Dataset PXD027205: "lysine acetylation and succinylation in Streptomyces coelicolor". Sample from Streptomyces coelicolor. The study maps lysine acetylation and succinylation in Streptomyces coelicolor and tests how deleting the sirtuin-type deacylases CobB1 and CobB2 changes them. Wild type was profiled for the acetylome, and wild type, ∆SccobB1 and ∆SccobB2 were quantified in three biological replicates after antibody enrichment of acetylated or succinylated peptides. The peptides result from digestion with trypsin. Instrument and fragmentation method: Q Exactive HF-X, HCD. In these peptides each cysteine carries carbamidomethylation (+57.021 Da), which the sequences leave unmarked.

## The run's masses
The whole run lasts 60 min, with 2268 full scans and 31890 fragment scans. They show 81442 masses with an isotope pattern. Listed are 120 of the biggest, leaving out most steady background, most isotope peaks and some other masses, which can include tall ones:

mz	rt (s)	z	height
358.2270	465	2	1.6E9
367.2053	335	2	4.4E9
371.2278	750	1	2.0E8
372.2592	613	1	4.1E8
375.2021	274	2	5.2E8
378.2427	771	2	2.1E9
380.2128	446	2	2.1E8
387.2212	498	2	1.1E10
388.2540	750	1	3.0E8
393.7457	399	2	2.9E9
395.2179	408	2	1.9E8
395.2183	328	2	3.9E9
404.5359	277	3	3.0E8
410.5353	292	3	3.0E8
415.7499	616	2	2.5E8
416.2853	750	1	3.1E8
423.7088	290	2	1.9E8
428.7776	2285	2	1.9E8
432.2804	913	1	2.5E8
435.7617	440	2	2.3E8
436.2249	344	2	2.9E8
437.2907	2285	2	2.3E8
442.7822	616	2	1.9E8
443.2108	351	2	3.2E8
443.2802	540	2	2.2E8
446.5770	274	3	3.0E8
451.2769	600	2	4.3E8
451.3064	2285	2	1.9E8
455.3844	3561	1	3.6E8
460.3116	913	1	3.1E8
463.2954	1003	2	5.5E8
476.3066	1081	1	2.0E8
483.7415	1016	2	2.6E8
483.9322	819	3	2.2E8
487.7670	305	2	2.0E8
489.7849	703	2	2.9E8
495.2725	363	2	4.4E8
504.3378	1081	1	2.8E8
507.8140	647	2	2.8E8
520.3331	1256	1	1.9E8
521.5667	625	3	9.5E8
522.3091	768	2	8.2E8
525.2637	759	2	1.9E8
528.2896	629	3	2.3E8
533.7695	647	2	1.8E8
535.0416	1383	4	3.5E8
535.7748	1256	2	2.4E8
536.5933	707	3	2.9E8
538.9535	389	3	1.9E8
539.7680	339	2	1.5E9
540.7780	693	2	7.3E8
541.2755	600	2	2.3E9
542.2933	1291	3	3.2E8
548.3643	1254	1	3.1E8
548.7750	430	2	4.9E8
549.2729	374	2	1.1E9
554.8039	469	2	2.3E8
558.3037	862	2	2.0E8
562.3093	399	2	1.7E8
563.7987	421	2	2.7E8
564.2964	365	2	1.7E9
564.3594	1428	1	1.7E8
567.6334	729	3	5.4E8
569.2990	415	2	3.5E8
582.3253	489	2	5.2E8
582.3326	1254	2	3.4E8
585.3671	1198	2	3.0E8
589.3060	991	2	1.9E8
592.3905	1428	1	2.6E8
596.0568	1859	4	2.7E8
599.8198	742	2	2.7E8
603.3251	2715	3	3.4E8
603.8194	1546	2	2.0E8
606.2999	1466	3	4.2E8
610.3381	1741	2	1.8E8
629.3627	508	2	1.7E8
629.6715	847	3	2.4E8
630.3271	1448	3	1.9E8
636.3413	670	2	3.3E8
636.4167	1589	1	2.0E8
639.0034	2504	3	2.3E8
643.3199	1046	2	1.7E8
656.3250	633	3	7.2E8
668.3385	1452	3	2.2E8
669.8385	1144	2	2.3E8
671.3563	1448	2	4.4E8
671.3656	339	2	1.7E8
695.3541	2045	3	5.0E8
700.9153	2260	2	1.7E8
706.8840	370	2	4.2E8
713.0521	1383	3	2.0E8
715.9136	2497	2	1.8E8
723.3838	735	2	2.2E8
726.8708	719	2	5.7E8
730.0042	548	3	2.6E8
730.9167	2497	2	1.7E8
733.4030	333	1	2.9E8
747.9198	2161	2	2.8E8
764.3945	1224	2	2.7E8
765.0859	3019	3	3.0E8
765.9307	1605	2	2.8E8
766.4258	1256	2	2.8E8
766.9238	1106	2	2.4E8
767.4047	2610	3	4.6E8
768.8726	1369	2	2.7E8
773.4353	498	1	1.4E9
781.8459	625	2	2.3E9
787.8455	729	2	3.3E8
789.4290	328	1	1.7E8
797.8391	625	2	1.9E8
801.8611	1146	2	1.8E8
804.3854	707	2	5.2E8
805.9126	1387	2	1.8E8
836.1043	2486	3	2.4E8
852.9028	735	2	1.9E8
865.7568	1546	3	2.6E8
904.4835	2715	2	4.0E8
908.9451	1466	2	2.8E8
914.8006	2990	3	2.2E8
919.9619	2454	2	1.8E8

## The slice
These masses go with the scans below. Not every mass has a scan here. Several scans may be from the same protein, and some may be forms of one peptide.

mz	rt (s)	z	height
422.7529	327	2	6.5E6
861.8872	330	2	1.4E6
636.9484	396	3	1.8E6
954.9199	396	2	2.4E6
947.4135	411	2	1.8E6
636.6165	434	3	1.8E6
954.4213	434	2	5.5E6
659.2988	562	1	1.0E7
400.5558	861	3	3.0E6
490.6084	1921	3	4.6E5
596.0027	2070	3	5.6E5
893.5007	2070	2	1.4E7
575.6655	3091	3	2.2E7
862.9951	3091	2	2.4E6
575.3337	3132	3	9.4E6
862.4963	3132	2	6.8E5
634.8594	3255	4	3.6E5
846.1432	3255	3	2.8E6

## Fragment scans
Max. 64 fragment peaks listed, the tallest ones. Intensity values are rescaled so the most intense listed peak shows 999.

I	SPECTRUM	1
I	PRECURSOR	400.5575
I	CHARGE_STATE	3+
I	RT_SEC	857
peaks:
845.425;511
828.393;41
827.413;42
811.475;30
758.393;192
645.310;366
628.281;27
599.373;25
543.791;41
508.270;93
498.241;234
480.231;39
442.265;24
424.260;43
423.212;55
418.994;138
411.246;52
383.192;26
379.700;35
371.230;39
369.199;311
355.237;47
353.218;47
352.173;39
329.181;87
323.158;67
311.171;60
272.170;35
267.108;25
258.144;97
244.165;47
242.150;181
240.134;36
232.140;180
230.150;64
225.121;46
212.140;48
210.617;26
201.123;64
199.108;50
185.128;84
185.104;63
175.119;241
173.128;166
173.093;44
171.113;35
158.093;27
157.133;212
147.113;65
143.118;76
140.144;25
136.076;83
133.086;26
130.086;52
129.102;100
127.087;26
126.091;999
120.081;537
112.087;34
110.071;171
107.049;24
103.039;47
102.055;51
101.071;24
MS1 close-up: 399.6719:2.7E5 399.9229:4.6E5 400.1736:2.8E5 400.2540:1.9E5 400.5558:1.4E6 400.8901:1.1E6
Call: LAK(ac)SLFEHGR (prob. 99%)
Protein: Large ribosomal subunit protein bL17 (rplQ, O86775)
Peaks accounted for:
175.119 y1+
232.140 y2+
369.199 y3+
185.104 y3++
498.241 y4+
645.310 y5+
323.158 y5++
758.393 y6+
379.700 y6++
845.425 y7+
423.212 y7++
508.270 y8++
543.791 y9++
185.128 b2+
355.237 b3+
442.265 b4+
158.093 y1-NH3+
352.173 y3-NH3+
480.231 y4-H2O+
628.281 y5-NH3+
827.413 y7-H2O+
828.393 y7-NH3+
424.260 b4-H2O+
157.133 a2+
173.128 int. SL-CO
201.123 int. SL
230.150 int. K(ac)S-CO
240.134 int. K(ac)S-H2O
242.150 int. AK(ac)
258.144 int. K(ac)S
267.108 int. EH
311.171 int. AK(ac)S-H2O
329.181 int. AK(ac)S
353.218 int. K(ac)SL-H2O
371.230 int. K(ac)SL
102.055 immonium E
110.071 immonium H
112.087 immonium R-NH3
120.081 immonium F
126.091 immonium K(ac)-NH3
143.118 immonium K(ac)

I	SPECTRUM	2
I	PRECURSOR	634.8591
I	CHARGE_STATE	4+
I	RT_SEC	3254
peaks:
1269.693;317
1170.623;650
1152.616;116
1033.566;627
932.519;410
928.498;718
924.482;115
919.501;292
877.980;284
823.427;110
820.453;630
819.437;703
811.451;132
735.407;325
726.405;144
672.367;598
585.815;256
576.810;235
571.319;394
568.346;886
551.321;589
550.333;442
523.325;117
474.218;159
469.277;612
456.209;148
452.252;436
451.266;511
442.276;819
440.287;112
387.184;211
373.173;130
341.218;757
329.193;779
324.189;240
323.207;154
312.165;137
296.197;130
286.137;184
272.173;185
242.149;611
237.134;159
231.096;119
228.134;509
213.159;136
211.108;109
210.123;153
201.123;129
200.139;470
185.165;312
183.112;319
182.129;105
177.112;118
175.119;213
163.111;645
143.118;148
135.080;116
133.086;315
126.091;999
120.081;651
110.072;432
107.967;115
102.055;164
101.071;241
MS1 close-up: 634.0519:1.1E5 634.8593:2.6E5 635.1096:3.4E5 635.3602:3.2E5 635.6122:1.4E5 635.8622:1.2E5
Call: QVLQVITDK(ac)SIVHTLFTEIGPR (prob. 99%)
Protein: Large ribosomal subunit protein bL17 (rplQ, O86775)
Peaks accounted for:
175.119 y1+
272.173 y2+
329.193 y3+
442.276 y4+
571.319 y5+
672.367 y6+
819.437 y7+
932.519 y8+
1033.566 y9+
1170.623 y10+
585.815 y10++
1269.693 y11+
735.407 y13++
820.453 y14++
877.980 y15++
928.498 y16++
228.134 b2+
341.218 b3+
469.277 b4+
568.346 b5+
312.165 y3-NH3+
1152.616 y10-H2O+
576.810 y10-H2O++
726.405 y13-H2O++
811.451 y14-H2O++
919.501 y16-H2O++
210.123 b2-H2O+
211.108 b2-NH3+
323.207 b3-H2O+
324.189 b3-NH3+
451.266 b4-H2O+
452.252 b4-NH3+
550.333 b5-H2O+
551.321 b5-NH3+
101.071 a1+
200.139 a2+
183.112 int. SI-H2O
185.165 int. VL-CO
201.123 int. SI
213.159 int. VL
231.096 int. TE
237.134 int. VH
242.149 int. LQ
286.137 int. DK(ac)
373.173 int. DK(ac)S
387.184 int. TDK(ac)
440.287 int. VLQV
474.218 int. TDK(ac)S
102.055 immonium E
110.072 immonium H
120.081 immonium F
126.091 immonium K(ac)-NH3
143.118 immonium K(ac)

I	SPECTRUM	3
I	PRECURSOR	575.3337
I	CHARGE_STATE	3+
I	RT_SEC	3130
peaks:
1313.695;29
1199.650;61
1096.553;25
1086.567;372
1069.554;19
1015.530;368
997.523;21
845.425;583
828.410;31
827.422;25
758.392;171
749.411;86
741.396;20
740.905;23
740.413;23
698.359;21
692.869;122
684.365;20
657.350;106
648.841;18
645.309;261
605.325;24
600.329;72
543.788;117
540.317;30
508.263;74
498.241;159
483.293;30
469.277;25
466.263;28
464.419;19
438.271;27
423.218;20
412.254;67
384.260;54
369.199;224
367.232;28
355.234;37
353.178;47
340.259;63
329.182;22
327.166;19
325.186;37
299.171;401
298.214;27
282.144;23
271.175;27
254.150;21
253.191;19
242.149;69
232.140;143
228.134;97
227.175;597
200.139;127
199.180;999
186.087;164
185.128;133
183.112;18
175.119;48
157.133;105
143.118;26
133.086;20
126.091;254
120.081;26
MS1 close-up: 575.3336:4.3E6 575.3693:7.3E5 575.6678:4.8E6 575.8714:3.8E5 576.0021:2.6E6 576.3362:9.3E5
Compared with scan 1, this peptide measures about 524.33 Da heavier. Shared peaks include that scan's y2+, y3+, y4+, y5+, y6+, y7+, y7++ and y9++.
Call: LLLANLAK(ac)SLFEHGR (prob. 99%)
Protein: Large ribosomal subunit protein bL17 (rplQ, O86775)
Peaks accounted for:
175.119 y1+
232.140 y2+
369.199 y3+
498.241 y4+
645.309 y5+
758.392 y6+
845.425 y7+
423.218 y7++
1015.530 y8+
1086.567 y9+
543.788 y9++
1199.650 y10+
600.329 y10++
1313.695 y11+
657.350 y11++
692.869 y12++
749.411 y13++
227.175 b2+
340.259 b3+
827.422 y7-H2O+
997.523 y8-H2O+
648.841 y11-NH3++
740.905 y13-NH3++
199.180 a2+
157.133 int. LA-CO
185.128 int. LA
186.087 int. AN
200.139 int. NL-CO
228.134 int. NL
242.149 int. AK(ac)
298.214 int. LLA
299.171 int. LAN
329.182 int. AK(ac)S
355.234 int. LAK(ac)
412.254 int. LLAN
469.277 int. NLAK(ac)
120.081 immonium F
126.091 immonium K(ac)-NH3
143.118 immonium K(ac)

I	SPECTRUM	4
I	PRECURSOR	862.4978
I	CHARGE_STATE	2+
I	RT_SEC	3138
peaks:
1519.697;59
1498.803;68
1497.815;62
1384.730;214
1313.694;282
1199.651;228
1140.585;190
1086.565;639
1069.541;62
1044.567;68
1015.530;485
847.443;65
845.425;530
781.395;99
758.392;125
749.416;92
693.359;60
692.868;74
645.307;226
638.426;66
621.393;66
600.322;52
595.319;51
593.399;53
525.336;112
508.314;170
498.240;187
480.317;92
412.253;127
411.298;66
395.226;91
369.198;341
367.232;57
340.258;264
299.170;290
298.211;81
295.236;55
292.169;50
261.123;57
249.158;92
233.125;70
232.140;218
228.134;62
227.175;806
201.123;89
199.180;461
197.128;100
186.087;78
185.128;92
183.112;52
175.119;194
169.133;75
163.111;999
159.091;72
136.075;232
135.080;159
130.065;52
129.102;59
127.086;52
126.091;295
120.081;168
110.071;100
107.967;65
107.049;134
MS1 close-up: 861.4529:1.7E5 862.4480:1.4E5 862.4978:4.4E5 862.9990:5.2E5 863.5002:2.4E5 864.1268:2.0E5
The same neutral mass as scan 3, at another charge and at about the same time. The peaks in common include that scan's y7+, y8+, y9+, y10+, y10++, y11+, y12++ and y13++.
Call: LLLANLAK(ac)SLFEHGR (prob. 99%)
Protein: Large ribosomal subunit protein bL17 (rplQ, O86775)
Peaks accounted for:
175.119 y1+
232.140 y2+
369.198 y3+
498.240 y4+
645.307 y5+
758.392 y6+
845.425 y7+
1015.530 y8+
1086.565 y9+
1199.651 y10+
600.322 y10++
1313.694 y11+
1384.730 y12+
692.868 y12++
1497.815 y13+
749.416 y13++
227.175 b2+
340.258 b3+
411.298 b4+
525.336 b5+
638.426 b6+
1069.541 y9-NH3+
508.314 b5-NH3+
621.393 b6-NH3+
199.180 a2+
183.112 int. SL-H2O
185.128 int. LA
186.087 int. AN
201.123 int. SL
228.134 int. NL
298.211 int. LLA
299.170 int. LAN
412.253 int. LLAN
110.071 immonium H
120.081 immonium F
126.091 immonium K(ac)-NH3

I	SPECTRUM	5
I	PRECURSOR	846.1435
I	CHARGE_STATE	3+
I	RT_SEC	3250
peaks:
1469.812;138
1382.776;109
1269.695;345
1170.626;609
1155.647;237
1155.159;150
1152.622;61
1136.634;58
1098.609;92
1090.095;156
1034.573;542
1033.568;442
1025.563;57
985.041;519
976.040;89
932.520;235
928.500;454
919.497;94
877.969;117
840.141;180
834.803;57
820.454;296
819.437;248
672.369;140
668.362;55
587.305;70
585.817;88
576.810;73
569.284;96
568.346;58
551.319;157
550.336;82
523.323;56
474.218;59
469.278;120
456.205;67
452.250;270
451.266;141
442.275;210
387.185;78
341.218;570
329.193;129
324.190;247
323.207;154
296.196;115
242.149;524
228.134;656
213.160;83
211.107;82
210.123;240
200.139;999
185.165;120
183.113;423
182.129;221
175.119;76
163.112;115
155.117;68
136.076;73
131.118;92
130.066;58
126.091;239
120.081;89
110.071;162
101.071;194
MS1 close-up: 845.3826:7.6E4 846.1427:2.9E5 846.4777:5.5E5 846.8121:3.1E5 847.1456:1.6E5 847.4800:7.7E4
The same neutral mass as scan 2, at another charge and at about the same time. Shared peaks include scan 2's y8+, y9+, y10+, y10++, y11+, y14++, y15++ and y16++.
Call: QVLQVITDK(ac)SIVHTLFTEIGPR (prob. 99%)
Protein: Large ribosomal subunit protein bL17 (rplQ, O86775)
Peaks accounted for:
175.119 y1+
329.193 y3+
442.275 y4+
672.369 y6+
819.437 y7+
932.520 y8+
1033.568 y9+
1170.626 y10+
585.817 y10++
1269.695 y11+
1382.776 y12+
1469.812 y13+
820.454 y14++
877.969 y15++
928.500 y16++
985.041 y17++
1034.573 y18++
1098.609 y19++
1155.159 y20++
228.134 b2+
341.218 b3+
469.278 b4+
568.346 b5+
1152.622 y10-H2O+
576.810 y10-H2O++
919.497 y16-H2O++
976.040 y17-H2O++
1025.563 y18-H2O++
1090.095 y19-NH3++
210.123 b2-H2O+
211.107 b2-NH3+
323.207 b3-H2O+
324.190 b3-NH3+
451.266 b4-H2O+
452.250 b4-NH3+
550.336 b5-H2O+
551.319 b5-NH3+
1136.634 b10-H2O+
101.071 a1+
200.139 a2+
840.141 p-H2O+++
185.165 int. VL-CO
213.160 int. VL
242.149 int. LQ
387.185 int. TDK(ac)
474.218 int. TDK(ac)S
110.071 immonium H
120.081 immonium F
126.091 immonium K(ac)-NH3

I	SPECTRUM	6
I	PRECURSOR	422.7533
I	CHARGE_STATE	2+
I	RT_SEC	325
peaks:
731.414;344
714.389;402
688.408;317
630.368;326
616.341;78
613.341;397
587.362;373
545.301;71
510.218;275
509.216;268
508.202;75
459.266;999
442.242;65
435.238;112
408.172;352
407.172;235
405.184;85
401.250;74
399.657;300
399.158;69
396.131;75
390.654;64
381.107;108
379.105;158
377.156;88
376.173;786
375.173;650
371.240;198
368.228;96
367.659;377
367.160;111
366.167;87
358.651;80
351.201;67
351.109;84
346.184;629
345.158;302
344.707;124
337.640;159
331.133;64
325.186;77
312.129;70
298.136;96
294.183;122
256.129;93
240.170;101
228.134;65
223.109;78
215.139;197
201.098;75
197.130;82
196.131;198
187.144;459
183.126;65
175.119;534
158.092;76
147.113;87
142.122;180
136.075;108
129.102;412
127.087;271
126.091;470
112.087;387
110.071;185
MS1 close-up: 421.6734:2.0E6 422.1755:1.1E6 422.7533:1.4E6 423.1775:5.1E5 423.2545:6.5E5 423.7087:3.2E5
Call: ITK(carb)IGNR (prob. 75%) / (carb)-ITKIGNR (prob. 15%)
Positional isomers that this scan does not fully resolve.
Protein: Large ribosomal subunit protein bL17 (rplQ, O86775)
Fragments explained for the leading candidate:
175.119 y1+
346.184 y3+
459.266 y4+
630.368 y5+
731.414 y6+
215.139 b2+
158.092 y1-NH3+
442.242 y4-NH3+
613.341 y5-NH3+
714.389 y6-NH3+
197.130 b2-H2O+
368.228 b3-H2O+
187.144 a2+
112.087 immonium R-NH3

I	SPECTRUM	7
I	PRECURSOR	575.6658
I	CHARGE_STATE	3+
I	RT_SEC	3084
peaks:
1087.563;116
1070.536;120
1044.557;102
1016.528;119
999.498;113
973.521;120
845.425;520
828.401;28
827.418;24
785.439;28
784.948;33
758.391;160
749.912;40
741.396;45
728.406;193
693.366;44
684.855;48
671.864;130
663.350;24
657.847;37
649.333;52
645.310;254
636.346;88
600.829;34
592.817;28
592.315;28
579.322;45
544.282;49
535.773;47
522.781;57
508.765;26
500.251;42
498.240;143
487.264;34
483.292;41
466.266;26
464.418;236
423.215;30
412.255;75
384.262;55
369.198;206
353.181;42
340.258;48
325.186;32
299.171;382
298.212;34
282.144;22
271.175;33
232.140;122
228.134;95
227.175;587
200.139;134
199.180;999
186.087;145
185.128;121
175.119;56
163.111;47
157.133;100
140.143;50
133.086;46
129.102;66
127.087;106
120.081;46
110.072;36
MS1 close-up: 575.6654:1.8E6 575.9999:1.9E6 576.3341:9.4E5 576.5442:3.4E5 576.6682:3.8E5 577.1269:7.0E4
Compared with scan 4, this peptide measures about 0.99 Da heavier. Shared peaks include scan 4's b3+, y1+, y2+, y3+, y4+, y5+, y6+ and y7+. Moved by the same mass, divided by the ion's charge: that scan's y8+ to 1016.528, y9+ to 1087.563, y10++ to 600.829, y12++ to 693.366, y13++ to 749.912.
Call: LLLANLAK(carb)SLFEHGR (prob. 90%)
Protein: Large ribosomal subunit protein bL17 (rplQ, O86775)
Peaks accounted for:
175.119 y1+
232.140 y2+
369.198 y3+
498.240 y4+
645.310 y5+
758.391 y6+
845.425 y7+
423.215 y7++
1016.528 y8+
508.765 y8++
1087.563 y9+
544.282 y9++
600.829 y10++
657.847 y11++
693.366 y12++
749.912 y13++
227.175 b2+
340.258 b3+
827.418 y7-H2O+
828.401 y7-NH3+
999.498 y8-NH3+
500.251 y8-NH3++
1070.536 y9-NH3+
535.773 y9-NH3++
592.315 y10-NH3++
649.333 y11-NH3++
684.855 y12-NH3++
741.396 y13-NH3++
199.180 a2+
157.133 int. LA-CO
185.128 int. LA
186.087 int. AN
200.139 int. NL-CO
228.134 int. NL
298.212 int. LLA
299.171 int. LAN
412.255 int. LLAN
110.072 immonium H
120.081 immonium F
592.817 y10-NH3++ iso1

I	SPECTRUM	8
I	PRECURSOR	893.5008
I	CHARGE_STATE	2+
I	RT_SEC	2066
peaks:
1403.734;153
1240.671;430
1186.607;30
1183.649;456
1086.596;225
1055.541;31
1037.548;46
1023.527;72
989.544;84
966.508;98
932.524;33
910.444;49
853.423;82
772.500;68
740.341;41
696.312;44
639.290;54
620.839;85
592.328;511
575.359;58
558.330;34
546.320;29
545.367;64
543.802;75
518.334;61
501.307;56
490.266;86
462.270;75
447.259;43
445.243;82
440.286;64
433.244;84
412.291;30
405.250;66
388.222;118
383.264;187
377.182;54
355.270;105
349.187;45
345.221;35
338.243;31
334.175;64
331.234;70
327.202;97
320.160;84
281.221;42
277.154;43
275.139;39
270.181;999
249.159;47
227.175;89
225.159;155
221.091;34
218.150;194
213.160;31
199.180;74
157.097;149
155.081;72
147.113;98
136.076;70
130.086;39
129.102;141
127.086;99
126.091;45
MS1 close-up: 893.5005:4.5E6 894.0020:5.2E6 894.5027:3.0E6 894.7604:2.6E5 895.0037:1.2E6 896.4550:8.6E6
Call: GVLLYGPPGCGK(ac)TLIAK (prob. 99%)
Protein: Proteasome-associated ATPase (arc, Q9RJ58)
Peaks accounted for:
147.113 y1+
218.150 y2+
331.234 y3+
545.367 y5+
932.524 y8+
989.544 y9+
1086.596 y10+
543.802 y10++
1183.649 y11+
592.328 y11++
1240.671 y12+
620.839 y12++
1403.734 y13+
157.097 b2+
270.181 b3+
383.264 b4+
130.086 y1-NH3+
129.102 a2+
355.270 a4+
127.086 int. GP-CO
155.081 int. GP
199.180 int. LL-CO
213.160 int. VL
221.091 int. YG
227.175 int. LL
249.159 int. LY-CO
277.154 int. LY
334.175 int. LYG
447.259 int. LLYG
639.290 int. PPGCGK(ac)
126.091 immonium K(ac)-NH3
136.076 immonium Y

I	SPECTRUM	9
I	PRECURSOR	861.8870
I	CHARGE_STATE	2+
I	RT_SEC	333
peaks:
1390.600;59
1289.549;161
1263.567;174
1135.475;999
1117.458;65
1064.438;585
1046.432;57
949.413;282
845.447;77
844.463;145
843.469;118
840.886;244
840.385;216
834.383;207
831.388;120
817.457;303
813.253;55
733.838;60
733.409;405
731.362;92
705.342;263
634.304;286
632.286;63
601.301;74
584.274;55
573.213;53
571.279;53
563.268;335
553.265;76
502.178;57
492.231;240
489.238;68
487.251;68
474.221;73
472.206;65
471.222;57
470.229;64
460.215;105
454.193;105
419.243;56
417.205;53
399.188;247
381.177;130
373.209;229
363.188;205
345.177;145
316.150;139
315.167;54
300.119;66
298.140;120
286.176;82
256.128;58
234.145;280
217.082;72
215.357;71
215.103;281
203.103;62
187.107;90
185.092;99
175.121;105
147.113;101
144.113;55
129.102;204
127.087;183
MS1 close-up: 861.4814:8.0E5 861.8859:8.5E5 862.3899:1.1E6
Call: VDTTK(ac)ADDEAAAEESK via the M+1 peak (prob. 90%)
Protein: Large ribosomal subunit protein bL17 (rplQ, O86775)
Peaks accounted for:
147.113 y1+
234.145 y2+
363.188 y3+
492.231 y4+
563.268 y5+
634.304 y6+
705.342 y7+
834.383 y8+
949.413 y9+
1064.438 y10+
1135.475 y11+
215.103 b2+
316.150 b3+
129.102 y1-H2O+
345.177 y3-H2O+
474.221 y4-H2O+
1046.432 y10-H2O+
1117.458 y11-H2O+
298.140 b3-H2O+
399.188 b4-H2O+
187.107 a2+
185.092 int. TT-H2O
203.103 int. TT
217.082 int. DT
373.209 int. TTK(ac)
472.206 int. K(ac)ADD

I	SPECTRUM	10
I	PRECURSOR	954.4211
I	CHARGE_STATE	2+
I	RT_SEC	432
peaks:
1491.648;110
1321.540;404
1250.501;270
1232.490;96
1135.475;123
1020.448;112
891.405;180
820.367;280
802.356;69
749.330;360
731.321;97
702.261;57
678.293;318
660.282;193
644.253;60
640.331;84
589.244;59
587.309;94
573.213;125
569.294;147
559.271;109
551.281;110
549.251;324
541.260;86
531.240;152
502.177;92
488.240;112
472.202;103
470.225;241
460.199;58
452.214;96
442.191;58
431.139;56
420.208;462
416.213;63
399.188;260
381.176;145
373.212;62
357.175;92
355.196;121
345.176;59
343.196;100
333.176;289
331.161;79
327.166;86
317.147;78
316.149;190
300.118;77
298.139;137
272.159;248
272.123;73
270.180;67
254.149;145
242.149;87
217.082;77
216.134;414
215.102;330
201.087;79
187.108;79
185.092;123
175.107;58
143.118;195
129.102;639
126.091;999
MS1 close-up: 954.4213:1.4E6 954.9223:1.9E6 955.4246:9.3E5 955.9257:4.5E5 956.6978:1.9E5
Call: VDTTK(ac)ADDEAAAEESKDA (prob. 99%)
Protein: Large ribosomal subunit protein bL17 (rplQ, O86775)
Peaks accounted for:
333.176 y3+
420.208 y4+
549.251 y5+
678.293 y6+
749.330 y7+
820.367 y8+
891.405 y9+
1020.448 y10+
1135.475 y11+
1250.501 y12+
1321.540 y13+
1491.648 y14+
215.102 b2+
316.149 b3+
587.309 b5+
531.240 y5-H2O+
660.282 y6-H2O+
731.321 y7-H2O+
802.356 y8-H2O+
1232.490 y12-H2O+
298.139 b3-H2O+
399.188 b4-H2O+
569.294 b5-H2O+
640.331 b6-H2O+
187.108 a2+
201.087 int. EA
216.134 int. SK
217.082 int. DT
242.149 int. K(ac)A
254.149 int. TK(ac)-H2O
272.123 int. EAA
272.159 int. TK(ac)
327.166 int. ESK-H2O
331.161 int. SKD
343.196 int. TK(ac)A
345.176 int. ESK
357.175 int. K(ac)AD
431.139 int. ADDE
472.202 int. K(ac)ADD
126.091 immonium K(ac)-NH3
143.118 immonium K(ac)

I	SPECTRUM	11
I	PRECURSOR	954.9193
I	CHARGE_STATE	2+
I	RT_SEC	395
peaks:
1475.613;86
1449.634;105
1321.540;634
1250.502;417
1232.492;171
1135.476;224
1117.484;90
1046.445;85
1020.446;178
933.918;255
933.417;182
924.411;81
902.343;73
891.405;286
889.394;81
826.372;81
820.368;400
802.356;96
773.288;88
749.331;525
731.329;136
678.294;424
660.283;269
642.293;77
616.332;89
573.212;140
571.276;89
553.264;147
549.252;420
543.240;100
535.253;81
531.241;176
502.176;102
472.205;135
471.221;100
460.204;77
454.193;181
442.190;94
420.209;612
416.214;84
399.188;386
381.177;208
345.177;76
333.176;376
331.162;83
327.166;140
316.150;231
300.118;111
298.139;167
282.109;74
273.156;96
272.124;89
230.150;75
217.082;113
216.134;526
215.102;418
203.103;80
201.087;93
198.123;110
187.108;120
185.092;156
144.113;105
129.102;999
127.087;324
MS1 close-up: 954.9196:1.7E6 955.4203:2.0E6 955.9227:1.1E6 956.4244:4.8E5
Call: no reliable match

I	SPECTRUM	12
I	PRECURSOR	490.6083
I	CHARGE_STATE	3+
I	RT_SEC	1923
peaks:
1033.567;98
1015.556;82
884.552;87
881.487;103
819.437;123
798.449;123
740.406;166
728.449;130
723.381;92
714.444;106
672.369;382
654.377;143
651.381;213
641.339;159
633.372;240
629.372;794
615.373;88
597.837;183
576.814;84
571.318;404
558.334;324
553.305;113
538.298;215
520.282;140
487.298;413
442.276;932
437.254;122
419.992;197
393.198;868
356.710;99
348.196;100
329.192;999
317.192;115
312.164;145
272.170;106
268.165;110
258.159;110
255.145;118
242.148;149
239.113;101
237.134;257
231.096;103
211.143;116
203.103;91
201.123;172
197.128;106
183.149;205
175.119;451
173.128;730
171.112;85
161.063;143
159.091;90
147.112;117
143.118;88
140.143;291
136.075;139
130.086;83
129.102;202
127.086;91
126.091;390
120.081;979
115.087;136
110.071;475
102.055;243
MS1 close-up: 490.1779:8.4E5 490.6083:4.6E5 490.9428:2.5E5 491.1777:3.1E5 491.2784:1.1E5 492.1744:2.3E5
Relative to scan 2, the neutral mass is about 1066.60 Da lighter. Recurring here: scan 2's y1+, y2+, y3+, y4+, y5+, y6+, y7+ and y9+.
Call: SIVHTLFTEIGPR (prob. 99%)
Protein: Large ribosomal subunit protein bL17 (rplQ, O86775)
Peaks accounted for:
175.119 y1+
272.170 y2+
329.192 y3+
442.276 y4+
571.318 y5+
672.369 y6+
819.437 y7+
1033.567 y9+
201.123 b2+
437.254 b4+
538.298 b5+
651.381 b6+
798.449 b7+
255.145 y2-NH3+
312.164 y3-NH3+
553.305 y5-H2O+
1015.556 y9-H2O+
576.814 y10-H2O++
520.282 b5-H2O+
633.372 b6-H2O+
317.192 b6-H2O++
881.487 b8-H2O+
173.128 a2+
143.118 int. IG-CO
171.112 int. IG
203.103 int. TE-CO
231.096 int. TE
237.134 int. VH
239.113 int. HT
268.165 int. IGP
102.055 immonium E
110.071 immonium H
120.081 immonium F

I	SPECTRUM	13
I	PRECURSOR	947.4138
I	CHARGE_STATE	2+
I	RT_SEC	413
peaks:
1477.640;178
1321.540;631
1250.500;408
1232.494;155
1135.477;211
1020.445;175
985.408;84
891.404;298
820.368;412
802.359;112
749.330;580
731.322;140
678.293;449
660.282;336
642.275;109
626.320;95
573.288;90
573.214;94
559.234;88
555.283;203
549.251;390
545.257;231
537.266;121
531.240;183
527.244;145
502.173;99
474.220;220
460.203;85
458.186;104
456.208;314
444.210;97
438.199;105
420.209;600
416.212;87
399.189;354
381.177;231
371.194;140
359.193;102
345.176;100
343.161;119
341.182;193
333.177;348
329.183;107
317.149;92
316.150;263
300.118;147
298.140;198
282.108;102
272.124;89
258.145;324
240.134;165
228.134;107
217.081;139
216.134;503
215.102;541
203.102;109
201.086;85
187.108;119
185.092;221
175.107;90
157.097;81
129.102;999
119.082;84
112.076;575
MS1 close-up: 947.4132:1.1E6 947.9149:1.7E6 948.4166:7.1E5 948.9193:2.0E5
Relative to scan 10, this peptide measures about 14.01 Da lighter. Shared peaks include scan 10's y6+, y7+, y8+, y9+, y10+, y11+, y12+ and y13+. Moved by the same mass: that scan's b5+ to 573.288, y14+ to 1477.640.
Call: VDTTK(fo)ADDEAAAEESKDA (prob. 90%)
Protein: Large ribosomal subunit protein bL17 (rplQ, O86775)
Peaks accounted for:
333.177 y3+
420.209 y4+
549.251 y5+
678.293 y6+
749.330 y7+
820.368 y8+
891.404 y9+
1020.445 y10+
1135.477 y11+
1250.500 y12+
1321.540 y13+
1477.640 y14+
215.102 b2+
316.150 b3+
573.288 b5+
531.240 y5-H2O+
660.282 y6-H2O+
731.322 y7-H2O+
802.359 y8-H2O+
559.234 y11-H2O++
1232.494 y12-H2O+
298.140 b3-H2O+
399.189 b4-H2O+
555.283 b5-H2O+
985.408 b9-H2O+
187.108 a2+
175.107 int. TT-CO
185.092 int. TT-H2O
201.086 int. EA
203.102 int. TT
216.134 int. SK
217.081 int. DT
228.134 int. K(fo)A
240.134 int. TK(fo)-H2O
258.145 int. TK(fo)
272.124 int. EAA
329.183 int. TK(fo)A
341.182 int. TTK(fo)-H2O
343.161 int. K(fo)AD
345.176 int. ESK
359.193 int. TTK(fo)
444.210 int. TK(fo)AD
458.186 int. K(fo)ADD
460.203 int. ESKD
474.220 int. DTTK(fo)

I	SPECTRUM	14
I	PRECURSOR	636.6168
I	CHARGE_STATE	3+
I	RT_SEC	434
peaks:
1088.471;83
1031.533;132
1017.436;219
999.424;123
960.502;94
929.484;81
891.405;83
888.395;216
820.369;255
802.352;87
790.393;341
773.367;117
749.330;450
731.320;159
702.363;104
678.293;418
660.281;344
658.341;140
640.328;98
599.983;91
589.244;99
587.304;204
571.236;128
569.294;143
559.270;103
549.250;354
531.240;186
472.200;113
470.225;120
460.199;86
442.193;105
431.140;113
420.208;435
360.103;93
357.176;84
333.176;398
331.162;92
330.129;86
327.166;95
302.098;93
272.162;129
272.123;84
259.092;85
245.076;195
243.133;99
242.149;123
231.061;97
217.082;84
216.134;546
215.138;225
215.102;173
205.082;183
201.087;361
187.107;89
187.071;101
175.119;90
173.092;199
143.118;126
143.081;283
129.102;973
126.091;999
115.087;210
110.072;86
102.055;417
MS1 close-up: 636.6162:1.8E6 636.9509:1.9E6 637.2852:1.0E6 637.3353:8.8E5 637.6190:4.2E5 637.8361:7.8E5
Same neutral mass as scan 10, in a different charge state and at about the same time. Recurring here: scan 10's b5+, y3+, y4+, y5+, y6+, y7+, y8+ and y9+.
Call: VDTTK(ac)ADDEAAAEESKDA (prob. 99%)
Protein: Large ribosomal subunit protein bL17 (rplQ, O86775)
Peaks accounted for:
205.082 y2+
333.176 y3+
420.208 y4+
549.250 y5+
678.293 y6+
749.330 y7+
820.369 y8+
891.405 y9+
215.102 b2+
587.304 b5+
658.341 b6+
773.367 b7+
888.395 b8+
1017.436 b9+
1088.471 b10+
187.071 y2-H2O+
531.240 y5-H2O+
660.281 y6-H2O+
731.320 y7-H2O+
802.352 y8-H2O+
569.294 b5-H2O+
640.328 b6-H2O+
999.424 b9-H2O+
187.107 a2+
272.123 int. EAA
302.098 int. ADD
330.129 int. AEE
331.162 int. SKD
357.176 int. K(ac)AD
360.103 int. DDE
431.140 int. ADDE
472.200 int. K(ac)ADD
102.055 immonium E
126.091 immonium K(ac)-NH3
143.118 immonium K(ac)

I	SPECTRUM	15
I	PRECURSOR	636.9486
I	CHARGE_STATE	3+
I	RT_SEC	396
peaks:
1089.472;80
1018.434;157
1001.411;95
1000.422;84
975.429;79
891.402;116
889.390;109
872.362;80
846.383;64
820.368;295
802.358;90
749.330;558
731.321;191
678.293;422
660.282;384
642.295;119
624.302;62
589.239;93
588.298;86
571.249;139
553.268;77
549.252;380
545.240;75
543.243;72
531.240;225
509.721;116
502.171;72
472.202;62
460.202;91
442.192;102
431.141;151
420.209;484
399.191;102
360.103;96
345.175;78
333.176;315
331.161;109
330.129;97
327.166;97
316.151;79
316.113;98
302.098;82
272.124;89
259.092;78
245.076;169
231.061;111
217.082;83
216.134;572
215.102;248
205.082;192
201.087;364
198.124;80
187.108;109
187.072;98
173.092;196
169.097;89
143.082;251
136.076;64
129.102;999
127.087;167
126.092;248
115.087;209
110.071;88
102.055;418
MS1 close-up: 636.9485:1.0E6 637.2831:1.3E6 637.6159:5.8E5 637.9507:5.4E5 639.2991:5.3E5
Relative to scan 14, the neutral mass is about 1.00 Da heavier. Recurring here: scan 14's y2+, y3+, y4+, y5+, y6+, y7+, y8+ and y9+. Shifted by that mass: scan 14's b5+ to 588.298, b8+ to 889.390, b9+ to 1018.434, b10+ to 1089.472.
Call: VDTTK(carb)ADDEAAAEESKDA (prob. 85%) / something unlisted (prob. 15%)
Protein: Large ribosomal subunit protein bL17 (rplQ, O86775)
Peaks accounted for:
205.082 y2+
333.176 y3+
420.209 y4+
549.252 y5+
678.293 y6+
749.330 y7+
820.368 y8+
891.402 y9+
215.102 b2+
316.151 b3+
588.298 b5+
889.390 b8+
1018.434 b9+
509.721 b9++
1089.472 b10+
545.240 b10++
187.072 y2-H2O+
531.240 y5-H2O+
660.282 y6-H2O+
731.321 y7-H2O+
802.358 y8-H2O+
399.191 b4-H2O+
872.362 b8-NH3+
1000.422 b9-H2O+
1001.411 b9-NH3+
187.108 a2+
115.087 int. AA-CO
143.082 int. AA
173.092 int. EA-CO
198.124 int. SK-H2O
201.087 int. EA
216.134 int. SK
217.082 int. DT
231.061 int. DD
245.076 int. DE
259.092 int. EE
272.124 int. EAA
302.098 int. ADD
316.113 int. DEA
327.166 int. ESK-H2O
330.129 int. AEE
331.161 int. SKD
345.175 int. ESK
360.103 int. DDE
431.141 int. ADDE
460.202 int. ESKD
102.055 immonium E

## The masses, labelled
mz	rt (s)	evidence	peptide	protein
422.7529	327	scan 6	ITK(carb)IGNR (site uncertain)	rplQ
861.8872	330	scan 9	VDTTK(ac)ADDEAAAEESK via the M+1 peak	rplQ
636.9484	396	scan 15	VDTTK(carb)ADDEAAAEESKDA	rplQ
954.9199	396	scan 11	unknown	-
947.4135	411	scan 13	VDTTK(fo)ADDEAAAEESKDA	rplQ
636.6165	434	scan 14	VDTTK(ac)ADDEAAAEESKDA	rplQ
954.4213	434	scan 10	VDTTK(ac)ADDEAAAEESKDA	rplQ
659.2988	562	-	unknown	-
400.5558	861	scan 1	LAK(ac)SLFEHGR	rplQ
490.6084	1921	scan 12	SIVHTLFTEIGPR	rplQ
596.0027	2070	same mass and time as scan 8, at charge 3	GVLLYGPPGCGK(ac)TLIAK	arc
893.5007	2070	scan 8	GVLLYGPPGCGK(ac)TLIAK	arc
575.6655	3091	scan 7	LLLANLAK(carb)SLFEHGR	rplQ
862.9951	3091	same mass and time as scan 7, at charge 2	LLLANLAK(carb)SLFEHGR	rplQ
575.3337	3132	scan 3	LLLANLAK(ac)SLFEHGR	rplQ
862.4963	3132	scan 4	LLLANLAK(ac)SLFEHGR	rplQ
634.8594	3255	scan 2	QVLQVITDK(ac)SIVHTLFTEIGPR	rplQ
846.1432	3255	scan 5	QVLQVITDK(ac)SIVHTLFTEIGPR	rplQ

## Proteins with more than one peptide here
- Scans 1, 2, 3, 4, 5, 6, 7, 9, 10, 12, 13, 14 and 15: 7 peptides of Large ribosomal subunit protein bL17 (rplQ, O86775). These scans cover residues 19-33, 65-86, 97-103 and 151-168 of its 168 residues.